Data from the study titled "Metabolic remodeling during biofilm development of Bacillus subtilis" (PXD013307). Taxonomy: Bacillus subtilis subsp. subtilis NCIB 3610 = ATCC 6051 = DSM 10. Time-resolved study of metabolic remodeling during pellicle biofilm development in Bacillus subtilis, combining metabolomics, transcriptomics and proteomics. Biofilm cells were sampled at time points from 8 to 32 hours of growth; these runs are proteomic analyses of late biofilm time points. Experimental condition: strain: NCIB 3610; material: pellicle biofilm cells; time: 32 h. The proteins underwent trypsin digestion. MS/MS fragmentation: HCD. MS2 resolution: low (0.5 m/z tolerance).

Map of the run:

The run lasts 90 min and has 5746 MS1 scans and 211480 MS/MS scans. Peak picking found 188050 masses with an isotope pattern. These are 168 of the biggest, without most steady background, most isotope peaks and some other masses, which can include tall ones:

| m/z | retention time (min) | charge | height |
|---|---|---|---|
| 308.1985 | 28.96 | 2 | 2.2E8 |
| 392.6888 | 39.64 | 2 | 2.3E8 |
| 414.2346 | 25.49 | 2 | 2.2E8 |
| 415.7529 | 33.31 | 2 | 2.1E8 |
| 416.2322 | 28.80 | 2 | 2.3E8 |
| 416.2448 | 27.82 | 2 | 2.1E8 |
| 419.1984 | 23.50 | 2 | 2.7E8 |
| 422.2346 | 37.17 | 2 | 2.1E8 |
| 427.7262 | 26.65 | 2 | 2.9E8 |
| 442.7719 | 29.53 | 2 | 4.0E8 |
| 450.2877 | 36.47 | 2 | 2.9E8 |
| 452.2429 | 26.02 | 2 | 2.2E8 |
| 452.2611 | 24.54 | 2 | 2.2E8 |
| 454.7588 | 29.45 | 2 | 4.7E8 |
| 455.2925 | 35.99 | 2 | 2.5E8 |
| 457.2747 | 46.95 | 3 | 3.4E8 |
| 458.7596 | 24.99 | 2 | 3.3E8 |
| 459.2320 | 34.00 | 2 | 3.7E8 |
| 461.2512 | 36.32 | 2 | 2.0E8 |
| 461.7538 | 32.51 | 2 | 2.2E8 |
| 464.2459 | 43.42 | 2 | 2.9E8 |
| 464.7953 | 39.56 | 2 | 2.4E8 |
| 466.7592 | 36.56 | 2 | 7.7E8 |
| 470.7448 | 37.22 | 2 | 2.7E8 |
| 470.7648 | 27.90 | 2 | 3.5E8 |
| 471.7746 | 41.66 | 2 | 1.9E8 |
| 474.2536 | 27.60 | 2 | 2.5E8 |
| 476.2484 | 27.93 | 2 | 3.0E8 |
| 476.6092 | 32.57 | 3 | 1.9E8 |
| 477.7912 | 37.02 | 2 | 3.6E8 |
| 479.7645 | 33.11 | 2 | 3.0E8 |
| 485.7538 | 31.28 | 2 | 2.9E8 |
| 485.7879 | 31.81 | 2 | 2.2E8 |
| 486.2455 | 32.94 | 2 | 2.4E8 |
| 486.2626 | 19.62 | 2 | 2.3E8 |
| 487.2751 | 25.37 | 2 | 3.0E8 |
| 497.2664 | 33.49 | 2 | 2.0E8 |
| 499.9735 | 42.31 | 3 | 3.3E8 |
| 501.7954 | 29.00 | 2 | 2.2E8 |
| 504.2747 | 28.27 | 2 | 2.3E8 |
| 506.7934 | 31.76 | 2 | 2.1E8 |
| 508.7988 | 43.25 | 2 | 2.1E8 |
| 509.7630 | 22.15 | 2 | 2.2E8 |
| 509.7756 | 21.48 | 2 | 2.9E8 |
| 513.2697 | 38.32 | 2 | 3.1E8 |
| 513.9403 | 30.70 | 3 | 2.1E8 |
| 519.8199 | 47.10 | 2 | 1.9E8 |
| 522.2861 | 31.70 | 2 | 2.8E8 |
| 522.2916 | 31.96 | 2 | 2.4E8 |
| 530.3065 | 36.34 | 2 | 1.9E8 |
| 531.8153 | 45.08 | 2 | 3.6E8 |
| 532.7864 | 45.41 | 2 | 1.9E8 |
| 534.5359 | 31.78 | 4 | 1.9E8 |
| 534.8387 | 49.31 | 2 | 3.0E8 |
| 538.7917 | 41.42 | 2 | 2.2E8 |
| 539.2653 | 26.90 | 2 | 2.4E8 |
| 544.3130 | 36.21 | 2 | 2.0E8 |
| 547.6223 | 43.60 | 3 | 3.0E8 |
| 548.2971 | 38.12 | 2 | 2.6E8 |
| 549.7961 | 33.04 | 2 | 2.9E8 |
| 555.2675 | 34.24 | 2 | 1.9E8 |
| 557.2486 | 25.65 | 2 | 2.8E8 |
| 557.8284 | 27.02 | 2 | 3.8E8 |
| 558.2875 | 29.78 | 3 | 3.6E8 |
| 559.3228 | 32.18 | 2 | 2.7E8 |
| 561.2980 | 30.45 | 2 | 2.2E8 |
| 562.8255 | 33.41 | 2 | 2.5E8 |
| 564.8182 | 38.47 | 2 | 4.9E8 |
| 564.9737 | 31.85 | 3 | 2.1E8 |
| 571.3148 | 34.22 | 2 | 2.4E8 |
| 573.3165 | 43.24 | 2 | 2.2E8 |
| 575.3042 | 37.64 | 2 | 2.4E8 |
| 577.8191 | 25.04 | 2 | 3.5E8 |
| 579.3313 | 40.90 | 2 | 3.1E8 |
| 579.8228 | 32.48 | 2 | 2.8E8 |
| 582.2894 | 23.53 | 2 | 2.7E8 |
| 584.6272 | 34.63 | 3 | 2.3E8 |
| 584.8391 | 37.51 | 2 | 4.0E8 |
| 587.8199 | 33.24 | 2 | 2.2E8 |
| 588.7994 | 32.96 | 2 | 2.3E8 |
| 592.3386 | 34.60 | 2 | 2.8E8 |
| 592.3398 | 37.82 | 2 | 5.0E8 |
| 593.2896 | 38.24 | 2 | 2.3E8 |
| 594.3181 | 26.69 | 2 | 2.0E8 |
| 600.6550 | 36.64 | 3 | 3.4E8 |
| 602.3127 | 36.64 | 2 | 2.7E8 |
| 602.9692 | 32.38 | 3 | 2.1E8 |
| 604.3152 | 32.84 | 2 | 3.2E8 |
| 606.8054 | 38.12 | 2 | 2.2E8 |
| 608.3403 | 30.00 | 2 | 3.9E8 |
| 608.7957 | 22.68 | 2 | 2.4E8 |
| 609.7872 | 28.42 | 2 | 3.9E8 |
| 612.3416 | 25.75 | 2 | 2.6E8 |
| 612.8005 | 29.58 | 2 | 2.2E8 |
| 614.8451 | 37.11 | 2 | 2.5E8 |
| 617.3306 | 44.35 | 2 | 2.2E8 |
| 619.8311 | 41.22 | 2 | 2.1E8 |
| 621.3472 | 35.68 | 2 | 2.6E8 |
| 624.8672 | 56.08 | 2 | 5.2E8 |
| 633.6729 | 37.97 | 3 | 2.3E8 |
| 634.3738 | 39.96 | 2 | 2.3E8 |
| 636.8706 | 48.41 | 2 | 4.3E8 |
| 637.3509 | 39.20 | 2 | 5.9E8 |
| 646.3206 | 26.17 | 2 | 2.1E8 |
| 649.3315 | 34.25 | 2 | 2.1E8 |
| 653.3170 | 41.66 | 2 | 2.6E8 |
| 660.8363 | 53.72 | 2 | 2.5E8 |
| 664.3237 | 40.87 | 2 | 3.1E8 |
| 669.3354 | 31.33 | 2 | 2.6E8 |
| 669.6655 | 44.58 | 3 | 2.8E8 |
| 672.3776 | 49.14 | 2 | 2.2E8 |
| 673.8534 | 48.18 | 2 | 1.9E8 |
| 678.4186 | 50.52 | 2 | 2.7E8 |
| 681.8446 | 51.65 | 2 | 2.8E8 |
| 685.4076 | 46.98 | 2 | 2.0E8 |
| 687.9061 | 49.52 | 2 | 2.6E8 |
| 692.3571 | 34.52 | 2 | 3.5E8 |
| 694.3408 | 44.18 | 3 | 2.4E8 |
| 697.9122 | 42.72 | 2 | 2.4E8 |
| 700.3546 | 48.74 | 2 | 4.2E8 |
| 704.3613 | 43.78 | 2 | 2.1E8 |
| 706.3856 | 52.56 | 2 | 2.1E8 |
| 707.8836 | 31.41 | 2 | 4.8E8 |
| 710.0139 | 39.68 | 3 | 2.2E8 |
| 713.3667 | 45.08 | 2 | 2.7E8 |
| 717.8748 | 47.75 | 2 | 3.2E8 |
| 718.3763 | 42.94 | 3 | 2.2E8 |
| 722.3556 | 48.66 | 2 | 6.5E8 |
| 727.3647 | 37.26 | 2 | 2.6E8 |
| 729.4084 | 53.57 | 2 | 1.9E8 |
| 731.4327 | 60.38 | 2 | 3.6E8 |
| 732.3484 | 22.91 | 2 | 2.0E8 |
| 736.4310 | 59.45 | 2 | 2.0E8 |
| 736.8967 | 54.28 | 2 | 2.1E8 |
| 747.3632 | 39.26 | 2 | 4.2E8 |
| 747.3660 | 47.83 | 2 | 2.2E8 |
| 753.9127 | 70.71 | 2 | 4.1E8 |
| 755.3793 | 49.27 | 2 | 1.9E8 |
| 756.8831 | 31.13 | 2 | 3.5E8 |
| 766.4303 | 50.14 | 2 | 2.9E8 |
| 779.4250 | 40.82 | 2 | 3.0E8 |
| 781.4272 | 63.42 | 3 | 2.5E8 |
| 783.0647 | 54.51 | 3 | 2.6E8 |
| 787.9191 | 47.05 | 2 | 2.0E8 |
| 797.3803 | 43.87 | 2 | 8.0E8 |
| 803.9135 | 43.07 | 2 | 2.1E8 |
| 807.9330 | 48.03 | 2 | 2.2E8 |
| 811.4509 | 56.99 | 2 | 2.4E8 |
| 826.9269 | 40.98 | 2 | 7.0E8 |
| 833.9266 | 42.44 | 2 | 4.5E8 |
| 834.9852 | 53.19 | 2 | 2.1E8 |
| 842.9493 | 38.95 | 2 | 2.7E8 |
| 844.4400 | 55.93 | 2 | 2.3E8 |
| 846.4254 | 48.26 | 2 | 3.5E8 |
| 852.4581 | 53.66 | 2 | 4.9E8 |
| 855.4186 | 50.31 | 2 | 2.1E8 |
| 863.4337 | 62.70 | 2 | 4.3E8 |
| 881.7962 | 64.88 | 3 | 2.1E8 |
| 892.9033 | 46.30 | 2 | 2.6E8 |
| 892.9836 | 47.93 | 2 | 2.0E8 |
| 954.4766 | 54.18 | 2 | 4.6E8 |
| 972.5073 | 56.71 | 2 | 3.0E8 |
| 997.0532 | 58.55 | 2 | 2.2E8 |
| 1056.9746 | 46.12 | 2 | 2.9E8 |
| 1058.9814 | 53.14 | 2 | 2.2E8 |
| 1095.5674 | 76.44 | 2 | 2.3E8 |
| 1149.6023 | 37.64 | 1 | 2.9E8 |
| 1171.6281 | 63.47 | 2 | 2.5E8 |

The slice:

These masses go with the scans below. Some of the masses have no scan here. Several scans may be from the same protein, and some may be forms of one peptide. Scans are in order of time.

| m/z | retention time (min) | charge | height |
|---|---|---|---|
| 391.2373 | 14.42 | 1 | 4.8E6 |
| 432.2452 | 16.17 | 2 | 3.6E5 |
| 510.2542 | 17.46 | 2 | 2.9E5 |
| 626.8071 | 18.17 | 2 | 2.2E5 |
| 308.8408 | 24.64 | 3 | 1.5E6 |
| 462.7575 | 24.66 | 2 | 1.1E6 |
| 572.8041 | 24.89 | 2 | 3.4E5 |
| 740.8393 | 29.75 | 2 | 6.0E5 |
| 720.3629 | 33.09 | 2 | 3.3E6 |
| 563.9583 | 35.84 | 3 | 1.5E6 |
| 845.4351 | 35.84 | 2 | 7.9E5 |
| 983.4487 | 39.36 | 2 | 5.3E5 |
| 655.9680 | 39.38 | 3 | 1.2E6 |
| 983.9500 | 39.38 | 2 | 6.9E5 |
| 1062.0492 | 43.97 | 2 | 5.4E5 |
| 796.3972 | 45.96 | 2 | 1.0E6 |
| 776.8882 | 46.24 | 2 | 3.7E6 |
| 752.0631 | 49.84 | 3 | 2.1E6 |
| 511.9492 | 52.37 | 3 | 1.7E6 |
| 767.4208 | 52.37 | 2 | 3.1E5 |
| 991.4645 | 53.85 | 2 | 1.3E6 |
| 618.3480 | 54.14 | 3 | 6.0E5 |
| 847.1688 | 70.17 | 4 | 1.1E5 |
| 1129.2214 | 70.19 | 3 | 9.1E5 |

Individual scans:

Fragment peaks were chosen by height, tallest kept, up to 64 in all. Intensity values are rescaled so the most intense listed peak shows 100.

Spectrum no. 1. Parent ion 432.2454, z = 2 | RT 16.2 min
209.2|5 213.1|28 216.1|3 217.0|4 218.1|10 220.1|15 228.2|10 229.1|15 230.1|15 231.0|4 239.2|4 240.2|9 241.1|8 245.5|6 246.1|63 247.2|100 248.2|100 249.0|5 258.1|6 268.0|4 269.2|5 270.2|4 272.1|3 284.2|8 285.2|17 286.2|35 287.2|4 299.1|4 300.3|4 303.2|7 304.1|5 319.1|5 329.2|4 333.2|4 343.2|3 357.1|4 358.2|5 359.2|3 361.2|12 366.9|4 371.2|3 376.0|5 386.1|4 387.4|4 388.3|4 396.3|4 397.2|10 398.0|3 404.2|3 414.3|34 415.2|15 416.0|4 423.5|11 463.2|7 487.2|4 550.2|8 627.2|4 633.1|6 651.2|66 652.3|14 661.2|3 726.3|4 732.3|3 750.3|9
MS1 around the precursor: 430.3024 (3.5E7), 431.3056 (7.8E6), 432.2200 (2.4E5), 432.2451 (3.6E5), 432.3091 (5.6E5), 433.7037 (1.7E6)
Explained peaks: y2 +AK 218.1; y3 +T 319.1; y5 +SG 463.2; y6 +S 550.2; y7 +T 651.2; y8 +V 750.3; b2 +LV 213.1; y4-H2O 358.2; a3 286.2; parent-H2O++ 423.5; y7 M+1 652.3
Assignment: LVTSSGTAK
Posterior probability: 0.95
Runners-up: none
From: Penicillin-binding protein H (pbpH, Q796K8)

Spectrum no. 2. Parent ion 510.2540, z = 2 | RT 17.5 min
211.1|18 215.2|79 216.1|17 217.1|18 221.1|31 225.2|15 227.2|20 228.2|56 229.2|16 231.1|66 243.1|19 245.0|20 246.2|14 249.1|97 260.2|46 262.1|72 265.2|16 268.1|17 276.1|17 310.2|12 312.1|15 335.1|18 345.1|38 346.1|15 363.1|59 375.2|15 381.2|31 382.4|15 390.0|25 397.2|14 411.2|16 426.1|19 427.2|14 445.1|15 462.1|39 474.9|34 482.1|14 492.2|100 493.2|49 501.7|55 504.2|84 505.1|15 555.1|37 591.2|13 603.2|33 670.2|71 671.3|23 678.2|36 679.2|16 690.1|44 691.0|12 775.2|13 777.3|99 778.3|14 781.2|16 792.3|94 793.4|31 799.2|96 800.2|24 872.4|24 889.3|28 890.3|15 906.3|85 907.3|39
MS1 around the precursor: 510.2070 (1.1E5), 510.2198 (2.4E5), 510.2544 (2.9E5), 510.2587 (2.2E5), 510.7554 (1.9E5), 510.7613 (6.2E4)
Explained peaks: y2 +LK 260.2; y3 +D 375.2; y4 +S 462.1; y5 +E 591.2; y6 +S 678.2; y7 +N 792.3; y8 +N 906.3; b2 +IN 228.2; y2-NH3 243.1; y8-NH3 889.3; b2-NH3 211.1; b4-H2O 411.2; y6 M+1 679.2; y7 M+1 793.4; y8-NH3 M+1 890.3; y8 M+1 907.3
Assignment: INNSESDLK
Posterior probability: 0.99
Runners-up: none
From: Penicillin-binding protein H (pbpH, Q796K8)

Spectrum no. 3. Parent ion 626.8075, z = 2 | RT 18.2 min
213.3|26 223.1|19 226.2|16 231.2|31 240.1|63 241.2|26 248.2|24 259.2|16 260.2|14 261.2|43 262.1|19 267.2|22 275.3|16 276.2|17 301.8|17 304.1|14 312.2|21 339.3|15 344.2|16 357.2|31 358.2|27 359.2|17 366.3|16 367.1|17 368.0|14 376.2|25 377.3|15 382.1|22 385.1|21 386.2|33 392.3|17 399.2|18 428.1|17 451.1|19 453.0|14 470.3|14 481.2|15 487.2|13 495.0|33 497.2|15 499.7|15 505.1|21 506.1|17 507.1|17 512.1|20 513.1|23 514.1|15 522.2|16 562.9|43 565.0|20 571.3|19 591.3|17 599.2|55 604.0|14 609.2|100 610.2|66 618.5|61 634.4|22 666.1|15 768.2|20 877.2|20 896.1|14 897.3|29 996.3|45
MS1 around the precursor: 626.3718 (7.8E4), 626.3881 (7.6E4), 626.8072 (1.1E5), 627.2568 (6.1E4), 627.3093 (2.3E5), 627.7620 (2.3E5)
Explained peaks: y2 +NK 261.2; y3 +D 376.2; y4 +E 505.1; b3 +EKV 357.2; b2-H2O 240.1; b3-H2O 339.3
Assignment: EKVEYVEDNK
Posterior probability: 0.99
Runners-up: none
From: Penicillin-binding protein H (pbpH, Q796K8)

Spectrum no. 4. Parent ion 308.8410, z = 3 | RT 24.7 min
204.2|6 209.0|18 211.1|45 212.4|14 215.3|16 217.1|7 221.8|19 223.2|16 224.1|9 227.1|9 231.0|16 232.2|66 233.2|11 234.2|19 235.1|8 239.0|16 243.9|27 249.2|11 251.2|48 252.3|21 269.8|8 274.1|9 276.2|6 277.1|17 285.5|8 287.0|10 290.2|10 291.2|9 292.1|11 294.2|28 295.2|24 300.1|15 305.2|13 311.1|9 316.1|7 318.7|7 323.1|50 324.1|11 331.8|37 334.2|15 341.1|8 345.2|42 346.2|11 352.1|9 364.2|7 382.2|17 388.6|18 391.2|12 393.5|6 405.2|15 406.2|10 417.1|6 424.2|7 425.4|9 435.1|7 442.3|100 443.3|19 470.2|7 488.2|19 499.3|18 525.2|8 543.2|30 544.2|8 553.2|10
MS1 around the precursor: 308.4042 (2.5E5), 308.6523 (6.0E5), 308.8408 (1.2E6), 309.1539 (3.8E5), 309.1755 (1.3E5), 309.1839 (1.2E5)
Explained peaks: y2 +GR 232.2; y3 +I 345.2; y4 +P 442.3; y4++ 221.8; b3 +MLH 382.2; b2-H2O 227.1; b3-H2O 364.2; a2 217.1; y4 M+1 443.3
Assignment: MLHTPIGR
Posterior probability: 0.70
Runners-up: none
From: Uncharacterized membrane protein YdzA (ydzA, O31485), if the peptide is right

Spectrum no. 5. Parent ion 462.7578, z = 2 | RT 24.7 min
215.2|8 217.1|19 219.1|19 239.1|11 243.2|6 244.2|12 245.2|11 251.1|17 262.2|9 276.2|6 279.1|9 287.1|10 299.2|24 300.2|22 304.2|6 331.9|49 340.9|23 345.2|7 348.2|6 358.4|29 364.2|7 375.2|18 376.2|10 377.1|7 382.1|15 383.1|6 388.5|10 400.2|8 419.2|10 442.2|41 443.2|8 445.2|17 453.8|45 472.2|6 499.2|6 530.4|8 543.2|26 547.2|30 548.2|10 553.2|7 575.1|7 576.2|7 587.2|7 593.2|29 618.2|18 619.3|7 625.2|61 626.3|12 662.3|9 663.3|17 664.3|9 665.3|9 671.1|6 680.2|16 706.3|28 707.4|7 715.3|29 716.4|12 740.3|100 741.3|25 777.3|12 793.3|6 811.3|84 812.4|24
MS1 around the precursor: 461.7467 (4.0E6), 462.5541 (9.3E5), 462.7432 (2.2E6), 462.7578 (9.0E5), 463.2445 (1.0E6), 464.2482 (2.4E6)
Explained peaks: y3 +IGR 345.2; y4 +P 442.2; y5 +T 543.2; y6 +H 680.2; y6++ 340.9; y7 +L 793.3; b3 +MLH 382.1; y6-H2O 662.3; y6-NH3 663.3; b3-H2O 364.2; a2 217.1; parent-H2O++ 453.8; y4 M+1 443.2; y6-NH3 M+1 664.3
Assignment: MLHTPIGR
Posterior probability: 0.90
Runners-up: none
From: Uncharacterized membrane protein YdzA (ydzA, O31485)

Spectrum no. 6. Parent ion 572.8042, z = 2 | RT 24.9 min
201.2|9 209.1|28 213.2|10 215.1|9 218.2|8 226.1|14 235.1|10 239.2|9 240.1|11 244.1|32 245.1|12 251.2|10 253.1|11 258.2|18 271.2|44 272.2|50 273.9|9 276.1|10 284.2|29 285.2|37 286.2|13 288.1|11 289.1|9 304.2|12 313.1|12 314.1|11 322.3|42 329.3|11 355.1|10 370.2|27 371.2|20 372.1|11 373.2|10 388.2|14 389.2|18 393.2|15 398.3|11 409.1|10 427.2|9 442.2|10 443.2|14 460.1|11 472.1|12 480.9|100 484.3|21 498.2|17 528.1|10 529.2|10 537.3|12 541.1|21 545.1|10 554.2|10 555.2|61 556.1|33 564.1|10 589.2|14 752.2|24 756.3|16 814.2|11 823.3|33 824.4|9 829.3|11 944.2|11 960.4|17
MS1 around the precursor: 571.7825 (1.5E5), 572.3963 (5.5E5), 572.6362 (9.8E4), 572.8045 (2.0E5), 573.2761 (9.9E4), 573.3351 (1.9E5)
Explained peaks: y2 +EK 276.1; y3 +L 389.2; y5 +AE 589.2; y6 +Y 752.2; y7 +A 823.3; y8 +H 960.4; y8++ 480.9; y9++ +I 537.3; b3 +AIH 322.3; b4 +A 393.2; b7 +YAE 756.3; y7 M+1 824.4
Assignment: AIHAYAELEK
Posterior probability: 0.99
Runners-up: none
From: Penicillin-binding protein H (pbpH, Q796K8)

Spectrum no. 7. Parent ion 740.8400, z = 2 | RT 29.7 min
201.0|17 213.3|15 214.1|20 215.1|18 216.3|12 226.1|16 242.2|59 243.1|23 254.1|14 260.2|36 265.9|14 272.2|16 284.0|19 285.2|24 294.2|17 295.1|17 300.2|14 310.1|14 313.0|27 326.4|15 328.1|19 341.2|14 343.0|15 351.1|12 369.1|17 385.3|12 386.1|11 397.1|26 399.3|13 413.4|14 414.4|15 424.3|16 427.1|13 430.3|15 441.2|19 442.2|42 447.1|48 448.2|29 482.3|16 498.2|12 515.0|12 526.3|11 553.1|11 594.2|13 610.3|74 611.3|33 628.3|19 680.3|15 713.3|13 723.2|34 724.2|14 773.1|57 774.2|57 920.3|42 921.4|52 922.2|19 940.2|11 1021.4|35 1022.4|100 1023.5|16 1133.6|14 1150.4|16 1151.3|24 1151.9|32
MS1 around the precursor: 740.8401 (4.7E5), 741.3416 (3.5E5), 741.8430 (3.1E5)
Explained peaks: y4 447.1; y5 +Y 610.3; y6 +Y 773.1; y7 +F 920.3; y8 +T 1021.4; y9 +E 1150.4; b3 +TGT 260.2; b3-H2O 242.2; b4-H2O 313.0; b5-H2O 442.2; y5 M+1 611.3
Assignment: TGTAETFYYGTNR
Posterior probability: 0.99
Runners-up: none
From: Penicillin-binding protein H (pbpH, Q796K8)

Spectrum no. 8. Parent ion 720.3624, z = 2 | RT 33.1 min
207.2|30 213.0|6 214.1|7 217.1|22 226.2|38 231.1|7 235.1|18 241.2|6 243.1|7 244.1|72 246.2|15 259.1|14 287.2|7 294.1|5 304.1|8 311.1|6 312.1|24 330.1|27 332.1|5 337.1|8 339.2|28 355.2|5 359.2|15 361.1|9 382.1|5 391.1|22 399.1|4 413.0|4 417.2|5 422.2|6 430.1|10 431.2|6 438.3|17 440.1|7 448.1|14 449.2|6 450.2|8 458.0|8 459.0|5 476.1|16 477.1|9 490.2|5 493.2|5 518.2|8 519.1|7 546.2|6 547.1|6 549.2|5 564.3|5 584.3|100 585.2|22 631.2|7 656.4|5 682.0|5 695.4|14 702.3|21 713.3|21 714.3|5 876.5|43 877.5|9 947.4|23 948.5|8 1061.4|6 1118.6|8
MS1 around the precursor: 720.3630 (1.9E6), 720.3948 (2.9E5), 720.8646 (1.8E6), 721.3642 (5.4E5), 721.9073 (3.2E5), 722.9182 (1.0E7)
Explained peaks: y2 +VK 246.2; y3 +I 359.2; y5 +PQ 584.3; y6 +E 713.3; y7 +Y 876.5; y8 +A 947.4; y9 +N 1061.4; y10 +G 1118.6; b2 +FS 235.1; b5 +SGN 493.2; b6 +A 564.3; y6-H2O 695.4; b2-H2O 217.1; b3-H2O 304.1; b4-H2O 361.1; b5-NH3 476.1; b6-H2O 546.2; b6-NH3 547.1; a2 207.2; a3 294.1; y5 M+1 585.2; y6 M+1 714.3; y7 M+1 877.5; y8 M+1 948.5
Assignment: FSSGNAYEPQIVK
Posterior probability: 0.99
Runners-up: none
From: Penicillin-binding protein H (pbpH, Q796K8)

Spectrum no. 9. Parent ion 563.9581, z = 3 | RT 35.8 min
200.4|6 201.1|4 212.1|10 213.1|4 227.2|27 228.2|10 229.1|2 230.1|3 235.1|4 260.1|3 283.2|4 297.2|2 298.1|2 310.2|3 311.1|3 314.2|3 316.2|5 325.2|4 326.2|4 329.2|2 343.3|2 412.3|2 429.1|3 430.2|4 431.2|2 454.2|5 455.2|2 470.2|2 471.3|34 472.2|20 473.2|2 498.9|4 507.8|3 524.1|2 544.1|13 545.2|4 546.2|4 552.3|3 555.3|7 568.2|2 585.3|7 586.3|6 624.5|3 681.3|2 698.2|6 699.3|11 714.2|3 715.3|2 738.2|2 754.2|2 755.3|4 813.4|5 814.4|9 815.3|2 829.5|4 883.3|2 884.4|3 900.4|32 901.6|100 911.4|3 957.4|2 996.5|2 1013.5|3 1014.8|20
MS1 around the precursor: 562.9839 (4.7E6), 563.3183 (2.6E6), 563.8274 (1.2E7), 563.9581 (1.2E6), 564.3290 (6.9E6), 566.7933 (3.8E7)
Explained peaks: y2 +YK 310.2; y4 +PH 544.1; y6 +GI 714.2; y7 +D 829.5; y8 +Q 957.4; y12++ 681.3; b3 +GAT 230.1; b3-H2O 212.1; b4-H2O 311.1; y4 M+1 545.2
Assignment: GATVLAGYQDGIPHYK
Posterior probability: 0.90
Runners-up: none
From: Penicillin-binding protein H (pbpH, Q796K8)

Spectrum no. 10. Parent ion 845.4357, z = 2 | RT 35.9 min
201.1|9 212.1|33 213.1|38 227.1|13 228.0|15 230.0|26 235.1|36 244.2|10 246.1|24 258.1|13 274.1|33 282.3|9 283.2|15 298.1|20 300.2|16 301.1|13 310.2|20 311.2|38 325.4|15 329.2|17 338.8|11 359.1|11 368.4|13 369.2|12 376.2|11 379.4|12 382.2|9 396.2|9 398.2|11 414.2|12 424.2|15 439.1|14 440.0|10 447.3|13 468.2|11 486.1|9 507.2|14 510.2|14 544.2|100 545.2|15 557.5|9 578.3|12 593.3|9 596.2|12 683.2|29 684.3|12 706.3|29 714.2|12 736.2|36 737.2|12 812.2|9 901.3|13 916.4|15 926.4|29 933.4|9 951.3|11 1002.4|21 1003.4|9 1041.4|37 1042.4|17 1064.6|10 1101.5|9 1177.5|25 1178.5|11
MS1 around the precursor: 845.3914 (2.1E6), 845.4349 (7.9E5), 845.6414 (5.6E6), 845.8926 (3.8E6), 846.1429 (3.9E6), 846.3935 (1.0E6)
The same neutral mass as scan 9, in a different charge state and at about the same time. Shared peaks include scan 9's b3, y2, y4 and y6.
Explained peaks: y2 +YK 310.2; y3 +H 447.3; y4 +P 544.2; y6 +GI 714.2; y10 1177.5; b3 +GAT 230.0; b4 +V 329.2; b3-H2O 212.1; b4-H2O 311.2; b5-H2O 424.2; a5 414.2; y4 M+1 545.2; y10 M+1 1178.5
Assignment: GATVLAGYQDGIPHYK
Posterior probability: 0.90
Runners-up: none
From: Penicillin-binding protein H (pbpH, Q796K8)

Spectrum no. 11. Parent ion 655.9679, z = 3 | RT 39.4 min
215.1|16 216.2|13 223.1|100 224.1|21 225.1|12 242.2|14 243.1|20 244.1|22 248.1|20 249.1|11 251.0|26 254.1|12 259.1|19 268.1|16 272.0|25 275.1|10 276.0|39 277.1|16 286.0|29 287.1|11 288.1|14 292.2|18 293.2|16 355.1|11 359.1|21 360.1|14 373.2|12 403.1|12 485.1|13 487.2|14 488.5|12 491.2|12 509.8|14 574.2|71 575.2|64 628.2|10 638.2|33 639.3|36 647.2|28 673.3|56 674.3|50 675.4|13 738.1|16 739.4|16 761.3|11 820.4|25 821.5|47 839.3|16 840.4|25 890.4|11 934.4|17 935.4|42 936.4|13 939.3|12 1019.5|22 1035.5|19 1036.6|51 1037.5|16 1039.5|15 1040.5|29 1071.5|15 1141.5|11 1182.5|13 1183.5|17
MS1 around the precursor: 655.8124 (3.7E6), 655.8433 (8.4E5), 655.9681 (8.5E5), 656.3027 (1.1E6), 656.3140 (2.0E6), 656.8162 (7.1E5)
Explained peaks: y4 485.1; y4++ 243.1; y6 +YL 761.3; y7 +E 890.4; y8 +E 1019.5; y9 +Y 1182.5; b2 +SY 251.0; b5-H2O 638.2; a2 223.1
Assignment: SYLEYQYEEYLNSHK
Posterior probability: 0.90
Runners-up: none
From: Penicillin-binding protein H (pbpH, Q796K8)

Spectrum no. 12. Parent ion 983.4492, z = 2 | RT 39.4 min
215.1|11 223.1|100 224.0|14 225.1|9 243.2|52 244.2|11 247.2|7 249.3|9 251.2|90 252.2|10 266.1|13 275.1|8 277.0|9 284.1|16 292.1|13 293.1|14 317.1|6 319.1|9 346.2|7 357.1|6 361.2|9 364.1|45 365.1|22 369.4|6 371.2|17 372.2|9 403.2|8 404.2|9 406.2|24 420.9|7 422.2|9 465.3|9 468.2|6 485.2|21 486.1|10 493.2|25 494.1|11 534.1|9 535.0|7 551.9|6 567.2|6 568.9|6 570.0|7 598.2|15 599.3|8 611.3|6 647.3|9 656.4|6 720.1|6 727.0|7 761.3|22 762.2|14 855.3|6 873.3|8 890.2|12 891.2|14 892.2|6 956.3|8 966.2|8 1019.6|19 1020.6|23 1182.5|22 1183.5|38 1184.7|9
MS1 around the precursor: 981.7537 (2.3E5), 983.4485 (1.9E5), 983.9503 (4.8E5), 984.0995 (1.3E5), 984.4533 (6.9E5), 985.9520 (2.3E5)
Same neutral mass as scan 11, at another charge and at about the same time. Recurring here: that scan's b2, y4, y6, y7, y8 and y9.
Explained peaks: y2 +HK 284.1; y3 +S 371.2; y4 +N 485.2; y5 +L 598.2; y6 +Y 761.3; y7 +E 890.2; y8 +E 1019.6; y9 +Y 1182.5; b2 +SY 251.2; b3 +L 364.1; b4 +E 493.2; b5 +Y 656.4; y2-H2O 266.1; y4-NH3 468.2; y7-NH3 873.3; b3-H2O 346.2; a2 223.1; a4 465.3; b4 M+1 494.1
Assignment: SYLEYQYEEYLNSHK
Posterior probability: 0.99
Runners-up: none
From: Penicillin-binding protein H (pbpH, Q796K8)

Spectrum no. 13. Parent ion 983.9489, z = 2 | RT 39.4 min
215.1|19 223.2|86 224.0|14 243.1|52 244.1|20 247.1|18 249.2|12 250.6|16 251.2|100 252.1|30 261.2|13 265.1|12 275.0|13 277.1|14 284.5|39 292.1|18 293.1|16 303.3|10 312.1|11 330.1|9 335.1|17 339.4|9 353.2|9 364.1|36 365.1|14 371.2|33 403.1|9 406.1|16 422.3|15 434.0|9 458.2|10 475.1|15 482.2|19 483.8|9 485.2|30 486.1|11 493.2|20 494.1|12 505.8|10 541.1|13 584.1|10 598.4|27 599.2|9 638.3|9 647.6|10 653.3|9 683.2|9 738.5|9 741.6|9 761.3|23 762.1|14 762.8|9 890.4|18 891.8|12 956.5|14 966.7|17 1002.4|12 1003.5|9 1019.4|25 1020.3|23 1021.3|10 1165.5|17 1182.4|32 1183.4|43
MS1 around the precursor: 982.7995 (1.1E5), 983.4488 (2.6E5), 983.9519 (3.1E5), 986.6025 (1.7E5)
Explained peaks: y3 +SHK 371.2; y4 +N 485.2; y5 +L 598.4; y6 +Y 761.3; y7 +E 890.4; y8 +E 1019.4; y9 +Y 1182.4; b2 +SY 251.2; b3 +L 364.1; b4 +E 493.2; y3-H2O 353.2; y8-NH3 1002.4; b4-H2O 475.1; b5-H2O 638.3; a2 223.2; y4 M+1 486.1; y5 M+1 599.2; y6 M+1 762.1; y8-NH3 M+1 1003.5
Assignment: SYLEYQYEEYLNSHK selected as M+1
Posterior probability: 0.99
Runners-up: none
From: Penicillin-binding protein H (pbpH, Q796K8)

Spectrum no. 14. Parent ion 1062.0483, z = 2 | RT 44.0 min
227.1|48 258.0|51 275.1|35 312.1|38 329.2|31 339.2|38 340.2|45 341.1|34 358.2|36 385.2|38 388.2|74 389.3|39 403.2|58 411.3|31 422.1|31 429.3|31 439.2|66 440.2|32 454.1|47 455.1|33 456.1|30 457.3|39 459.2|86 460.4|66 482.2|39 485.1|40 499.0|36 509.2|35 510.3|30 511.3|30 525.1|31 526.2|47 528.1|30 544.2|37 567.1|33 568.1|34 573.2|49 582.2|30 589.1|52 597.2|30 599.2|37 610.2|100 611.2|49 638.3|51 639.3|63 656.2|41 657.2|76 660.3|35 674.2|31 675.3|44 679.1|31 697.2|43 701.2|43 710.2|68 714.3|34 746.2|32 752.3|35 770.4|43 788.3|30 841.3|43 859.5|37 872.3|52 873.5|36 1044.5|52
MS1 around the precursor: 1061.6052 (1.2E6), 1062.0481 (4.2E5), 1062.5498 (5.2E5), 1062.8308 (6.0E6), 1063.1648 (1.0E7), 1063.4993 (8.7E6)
Explained peaks: y4 422.1; y6 +ST 610.2; y8 +YV 872.3; b4 385.2; b7 +NQS 714.3; y6 M+1 611.2
Assignment: VAVDNQSVPEIVYVSTSSTK
Posterior probability: 0.75
Runners-up: none
From: Penicillin-binding protein H (pbpH, Q796K8), if the peptide is right

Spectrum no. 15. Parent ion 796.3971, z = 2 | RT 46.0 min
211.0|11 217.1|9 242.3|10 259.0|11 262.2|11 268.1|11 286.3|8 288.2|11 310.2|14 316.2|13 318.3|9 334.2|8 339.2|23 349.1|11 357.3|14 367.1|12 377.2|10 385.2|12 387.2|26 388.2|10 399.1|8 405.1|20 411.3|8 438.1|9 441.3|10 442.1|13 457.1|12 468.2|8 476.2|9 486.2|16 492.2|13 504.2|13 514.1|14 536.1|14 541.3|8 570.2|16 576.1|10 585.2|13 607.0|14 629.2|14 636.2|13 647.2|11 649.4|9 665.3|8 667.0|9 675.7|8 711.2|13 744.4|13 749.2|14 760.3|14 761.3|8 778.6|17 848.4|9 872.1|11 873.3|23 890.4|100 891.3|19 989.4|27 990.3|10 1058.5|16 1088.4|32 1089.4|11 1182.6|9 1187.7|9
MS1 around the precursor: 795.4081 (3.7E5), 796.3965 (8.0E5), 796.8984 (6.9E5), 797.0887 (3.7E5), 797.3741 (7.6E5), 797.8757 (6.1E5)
Explained peaks: y2 +DK 262.2; y4 +DD 492.2; y8 890.4; y9 +V 989.4; y10 +V 1088.4; b3 +VAF 318.3; b4 +S 405.1; b5 +V 504.2; b4-H2O 387.2; a5 476.2; y3 or a4 377.2; b5-H2O or y9-H2O++ 486.2; y8 M+1 891.3; y9 M+1 990.3; y10 M+1 1089.4
Assignment: VAFSVVVPSVDDDDK
Posterior probability: 0.99
Runners-up: none
From: Penicillin-binding protein H (pbpH, Q796K8)

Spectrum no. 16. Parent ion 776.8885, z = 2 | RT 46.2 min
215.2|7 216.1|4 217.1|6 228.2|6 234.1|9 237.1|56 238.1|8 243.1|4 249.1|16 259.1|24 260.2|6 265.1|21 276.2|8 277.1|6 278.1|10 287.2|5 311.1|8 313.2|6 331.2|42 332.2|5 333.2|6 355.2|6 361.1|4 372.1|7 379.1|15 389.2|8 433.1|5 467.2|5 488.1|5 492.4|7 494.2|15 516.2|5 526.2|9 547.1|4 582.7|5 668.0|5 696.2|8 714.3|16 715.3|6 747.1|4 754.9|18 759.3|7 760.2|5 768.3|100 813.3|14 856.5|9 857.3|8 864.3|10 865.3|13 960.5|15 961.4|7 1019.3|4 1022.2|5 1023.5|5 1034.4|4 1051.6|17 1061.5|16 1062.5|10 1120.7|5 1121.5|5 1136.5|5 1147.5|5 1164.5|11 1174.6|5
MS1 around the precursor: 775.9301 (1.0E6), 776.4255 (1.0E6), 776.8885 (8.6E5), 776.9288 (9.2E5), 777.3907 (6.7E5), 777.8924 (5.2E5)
Explained peaks: y2 +SK 234.1; y3 +P 331.2; y4 +Y 494.2; y6 +GY 714.3; y7 +V 813.3; y8 +F 960.5; y9 +T 1061.5; y10 +L 1174.6; b2 +TY 265.1; b3 +N 379.1; y2-NH3 217.1; y3-H2O 313.2; b3-H2O 361.1; a2 237.1; parent-H2O++ 768.3; y6 M+1 715.3; y8 M+1 961.4; y9 M+1 1062.5
Assignment: TYNLTFVGYYPSK
Posterior probability: 0.99
Runners-up: none
From: Penicillin-binding protein H (pbpH, Q796K8)

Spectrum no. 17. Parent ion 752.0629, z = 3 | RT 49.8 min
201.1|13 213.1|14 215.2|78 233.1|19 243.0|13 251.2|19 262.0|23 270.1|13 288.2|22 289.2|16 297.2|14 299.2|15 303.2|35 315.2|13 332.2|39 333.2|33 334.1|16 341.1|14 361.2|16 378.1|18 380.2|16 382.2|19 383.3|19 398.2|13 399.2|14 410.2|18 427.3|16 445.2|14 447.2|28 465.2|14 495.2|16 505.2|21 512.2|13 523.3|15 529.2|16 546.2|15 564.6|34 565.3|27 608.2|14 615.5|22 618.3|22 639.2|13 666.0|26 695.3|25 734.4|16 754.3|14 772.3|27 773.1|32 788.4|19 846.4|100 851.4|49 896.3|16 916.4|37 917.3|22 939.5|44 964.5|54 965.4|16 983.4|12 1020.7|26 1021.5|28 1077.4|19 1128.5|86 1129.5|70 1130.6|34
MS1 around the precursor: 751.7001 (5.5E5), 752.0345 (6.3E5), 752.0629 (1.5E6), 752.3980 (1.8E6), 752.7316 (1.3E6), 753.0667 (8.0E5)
Explained peaks: y2 +RK 303.2; y4 +SD 505.2; y5 +L 618.3; y7 +GL 788.4; y8 +Q 916.4; y10 +PD 1128.5; y11++ +T 615.5; y12++ +T 666.0; y15++ +GGV 772.3; y16++ +F 846.4; y18++ +SV 939.5; y19++ +Y 1020.7; y20++ +L 1077.4; b2 +TL 215.2; b3 +Y 378.1; b4 +S 465.2; b4-H2O 447.2; y16+++ or y10++ 564.6; y8 M+1 917.3; y10 M+1 1129.5
Assignment: TLYSVFGGVTTPDQGLLSDRK
Posterior probability: 0.99
Runners-up: none
From: Penicillin-binding protein H (pbpH, Q796K8)

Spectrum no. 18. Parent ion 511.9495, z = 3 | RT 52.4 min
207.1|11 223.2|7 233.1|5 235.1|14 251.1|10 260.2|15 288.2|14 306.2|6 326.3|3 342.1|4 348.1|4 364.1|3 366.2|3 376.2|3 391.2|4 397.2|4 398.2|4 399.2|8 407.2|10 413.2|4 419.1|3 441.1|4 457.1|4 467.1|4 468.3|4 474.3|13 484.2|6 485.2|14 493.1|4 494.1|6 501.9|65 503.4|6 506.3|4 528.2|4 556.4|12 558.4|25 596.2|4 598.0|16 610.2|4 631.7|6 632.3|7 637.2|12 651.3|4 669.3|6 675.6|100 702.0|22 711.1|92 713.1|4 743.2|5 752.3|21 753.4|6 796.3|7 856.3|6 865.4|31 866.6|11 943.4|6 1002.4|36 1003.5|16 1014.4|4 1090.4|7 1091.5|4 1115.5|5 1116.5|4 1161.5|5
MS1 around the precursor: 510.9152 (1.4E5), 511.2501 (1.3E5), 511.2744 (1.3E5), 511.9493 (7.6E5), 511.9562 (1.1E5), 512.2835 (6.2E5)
Explained peaks: y2 +LK 260.2; y3 +F 407.2; y5 +TE 637.2; y6 +D 752.3; y7 +I 865.4; y8 +H 1002.4; y8++ 501.9; y9 +I 1115.5; y9++ 558.4; y11++ +SF 675.6; y12++ +A 711.1; y12+++ 474.3; b4 419.1; b6 +IH 669.3; y12-H2O++ 702.0; b6-H2O 651.3; y6 M+1 753.4; y7 M+1 866.6; y8 M+1 1003.5; y9 M+1 1116.5
Assignment: LASFIHIDTEFLK
Posterior probability: 0.99
Runners-up: none
From: Penicillin-binding protein H (pbpH, Q796K8)

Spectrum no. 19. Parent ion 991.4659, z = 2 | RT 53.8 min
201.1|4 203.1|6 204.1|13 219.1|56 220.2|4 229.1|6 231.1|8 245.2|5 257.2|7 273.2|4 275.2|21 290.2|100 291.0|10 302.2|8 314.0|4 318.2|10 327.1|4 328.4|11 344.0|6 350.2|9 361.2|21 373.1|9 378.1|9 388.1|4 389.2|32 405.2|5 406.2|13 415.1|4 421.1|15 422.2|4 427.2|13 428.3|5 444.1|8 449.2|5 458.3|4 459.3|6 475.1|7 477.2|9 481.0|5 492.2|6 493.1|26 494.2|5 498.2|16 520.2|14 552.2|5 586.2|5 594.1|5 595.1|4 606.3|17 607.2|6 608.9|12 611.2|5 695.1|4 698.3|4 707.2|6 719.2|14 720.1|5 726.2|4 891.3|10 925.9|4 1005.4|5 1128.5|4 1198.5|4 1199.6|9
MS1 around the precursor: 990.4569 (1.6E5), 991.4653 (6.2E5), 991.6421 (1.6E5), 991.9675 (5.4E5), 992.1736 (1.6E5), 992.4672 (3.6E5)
Explained peaks: y2 +GK 204.1; y3 +A 275.2; y4 +M 406.2; y5 +S 493.1; y6 +L 606.3; y7 +I 719.2; y10 +NGD 1005.4; y12++ +PN 608.9; b2 +AF 219.1; b3 +A 290.2; b4 +V 389.2; b5 +M 520.2; y3-H2O 257.2; y4-H2O 388.1; y12-NH3 1199.6; b2-H2O 201.1; a4 361.2; a5 492.2; y5 M+1 494.2; y6 M+1 607.2; y7 M+1 720.1
Assignment: AFAVMMDPNNGDILSMAGK
Posterior probability: 0.99
Runners-up: none
From: Penicillin-binding protein H (pbpH, Q796K8)

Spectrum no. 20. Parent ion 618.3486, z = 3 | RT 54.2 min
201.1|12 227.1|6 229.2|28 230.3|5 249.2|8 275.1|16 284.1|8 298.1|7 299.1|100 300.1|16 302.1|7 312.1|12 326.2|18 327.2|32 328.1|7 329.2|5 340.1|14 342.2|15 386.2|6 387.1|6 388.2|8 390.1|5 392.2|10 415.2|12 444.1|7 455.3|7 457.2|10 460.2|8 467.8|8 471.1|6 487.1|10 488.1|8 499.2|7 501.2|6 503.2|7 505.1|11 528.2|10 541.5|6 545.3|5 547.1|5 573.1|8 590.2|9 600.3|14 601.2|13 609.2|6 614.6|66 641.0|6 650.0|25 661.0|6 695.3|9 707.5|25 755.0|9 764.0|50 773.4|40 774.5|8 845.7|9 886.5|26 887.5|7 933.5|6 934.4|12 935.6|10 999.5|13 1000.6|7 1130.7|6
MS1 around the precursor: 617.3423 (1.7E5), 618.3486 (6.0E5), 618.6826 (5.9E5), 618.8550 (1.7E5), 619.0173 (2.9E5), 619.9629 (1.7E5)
Explained peaks: y2 +KK 275.1; y3 +I 388.2; y4 +L 501.2; y7 +GTN 773.4; y7++ 387.1; y8 +L 886.5; y9 +L 999.5; y10 +M 1130.7; y11++ +P 614.6; y12++ +A 650.0; y13++ +D 707.5; y14++ +I 764.0; y15++ +Y 845.7; b2 +YY 327.2; y12-H2O++ 641.0; y14-H2O++ 755.0; a2 299.1; a6 695.3; y7 M+1 774.5; y8 M+1 887.5; y9 M+1 1000.6
Assignment: YYIDAPMLLGTNLIKK
Posterior probability: 0.99
Runners-up: none
From: Penicillin-binding protein H (pbpH, Q796K8)

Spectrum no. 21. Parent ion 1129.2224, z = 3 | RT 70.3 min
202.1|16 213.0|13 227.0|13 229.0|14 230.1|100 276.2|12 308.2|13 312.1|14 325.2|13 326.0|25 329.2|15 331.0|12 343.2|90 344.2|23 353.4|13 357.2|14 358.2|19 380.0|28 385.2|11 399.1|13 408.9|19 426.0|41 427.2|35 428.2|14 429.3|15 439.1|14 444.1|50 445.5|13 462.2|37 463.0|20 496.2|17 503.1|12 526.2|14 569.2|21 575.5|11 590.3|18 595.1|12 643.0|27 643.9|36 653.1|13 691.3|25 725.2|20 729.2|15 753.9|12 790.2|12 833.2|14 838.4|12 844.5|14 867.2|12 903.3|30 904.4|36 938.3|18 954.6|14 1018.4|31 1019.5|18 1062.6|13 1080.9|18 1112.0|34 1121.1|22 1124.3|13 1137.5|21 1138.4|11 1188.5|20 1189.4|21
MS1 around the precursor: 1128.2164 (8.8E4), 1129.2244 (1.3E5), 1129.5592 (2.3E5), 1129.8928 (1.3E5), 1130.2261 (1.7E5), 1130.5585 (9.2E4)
Explained peaks: y2 +TR 276.2; y3 +W 462.2; y5 +ND 691.3; y6 +V 790.2; y7 +I 903.3; y8 +D 1018.4; y10 +GI 1188.5; y19++ 1112.0; b2 +ND 230.1; b3 +L 343.2; b4 +T 444.1; b2-NH3 213.0; b3-H2O 325.2; b3-NH3 326.0; b7-H2O 833.2; a2 202.1; b4-H2O or b7++ 426.0; y8 M+1 1019.5
Assignment: NDLTYDEISIVSEHLEELPGIDIVNDWTR
Posterior probability: 0.90
Runners-up: none
From: Penicillin-binding protein H (pbpH, Q796K8)

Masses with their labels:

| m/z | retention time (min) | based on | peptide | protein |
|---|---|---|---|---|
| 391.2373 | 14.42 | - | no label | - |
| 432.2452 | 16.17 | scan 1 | LVTSSGTAK | pbpH |
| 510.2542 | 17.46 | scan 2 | INNSESDLK | pbpH |
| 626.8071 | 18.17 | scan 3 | EKVEYVEDNK | pbpH |
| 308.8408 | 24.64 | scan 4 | MLHTPIGR (uncertain) | ydzA, if the peptide is right |
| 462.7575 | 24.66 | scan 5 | MLHTPIGR | ydzA |
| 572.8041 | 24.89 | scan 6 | AIHAYAELEK | pbpH |
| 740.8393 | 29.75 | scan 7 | TGTAETFYYGTNR | pbpH |
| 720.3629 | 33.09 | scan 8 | FSSGNAYEPQIVK | pbpH |
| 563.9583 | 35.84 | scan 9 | GATVLAGYQDGIPHYK | pbpH |
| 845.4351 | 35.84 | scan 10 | GATVLAGYQDGIPHYK | pbpH |
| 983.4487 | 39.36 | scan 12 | SYLEYQYEEYLNSHK | pbpH |
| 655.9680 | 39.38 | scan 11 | SYLEYQYEEYLNSHK | pbpH |
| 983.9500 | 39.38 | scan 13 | SYLEYQYEEYLNSHK selected as M+1 | pbpH |
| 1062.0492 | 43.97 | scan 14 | VAVDNQSVPEIVYVSTSSTK (uncertain) | pbpH, if the peptide is right |
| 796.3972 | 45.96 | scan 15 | VAFSVVVPSVDDDDK | pbpH |
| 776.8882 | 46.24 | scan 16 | TYNLTFVGYYPSK | pbpH |
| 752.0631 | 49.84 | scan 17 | TLYSVFGGVTTPDQGLLSDRK | pbpH |
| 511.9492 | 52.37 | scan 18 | LASFIHIDTEFLK | pbpH |
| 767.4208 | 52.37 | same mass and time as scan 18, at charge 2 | LASFIHIDTEFLK | pbpH |
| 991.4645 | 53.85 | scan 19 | AFAVMMDPNNGDILSMAGK | pbpH |
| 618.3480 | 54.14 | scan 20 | YYIDAPMLLGTNLIKK | pbpH |
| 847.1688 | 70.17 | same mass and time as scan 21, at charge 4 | NDLTYDEISIVSEHLEELPGIDIVNDWTR | pbpH |
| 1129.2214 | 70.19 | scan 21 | NDLTYDEISIVSEHLEELPGIDIVNDWTR | pbpH |

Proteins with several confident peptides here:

- Scans 1, 2, 3, 6, 7, 8, 9, 10, 11, 12, 13, 15, 16, 17, 18, 19, 20 and 21: 15 peptides of Penicillin-binding protein H (pbpH, Q796K8). These scans cover residues 107-119, 183-195, 224-252, 259-279, 296-320, 372-390, 419-450, 597-605, 613-621, 632-644, 651-663, 667-681 and 690-699 of its 704 residues. Scan 14 may belong here too.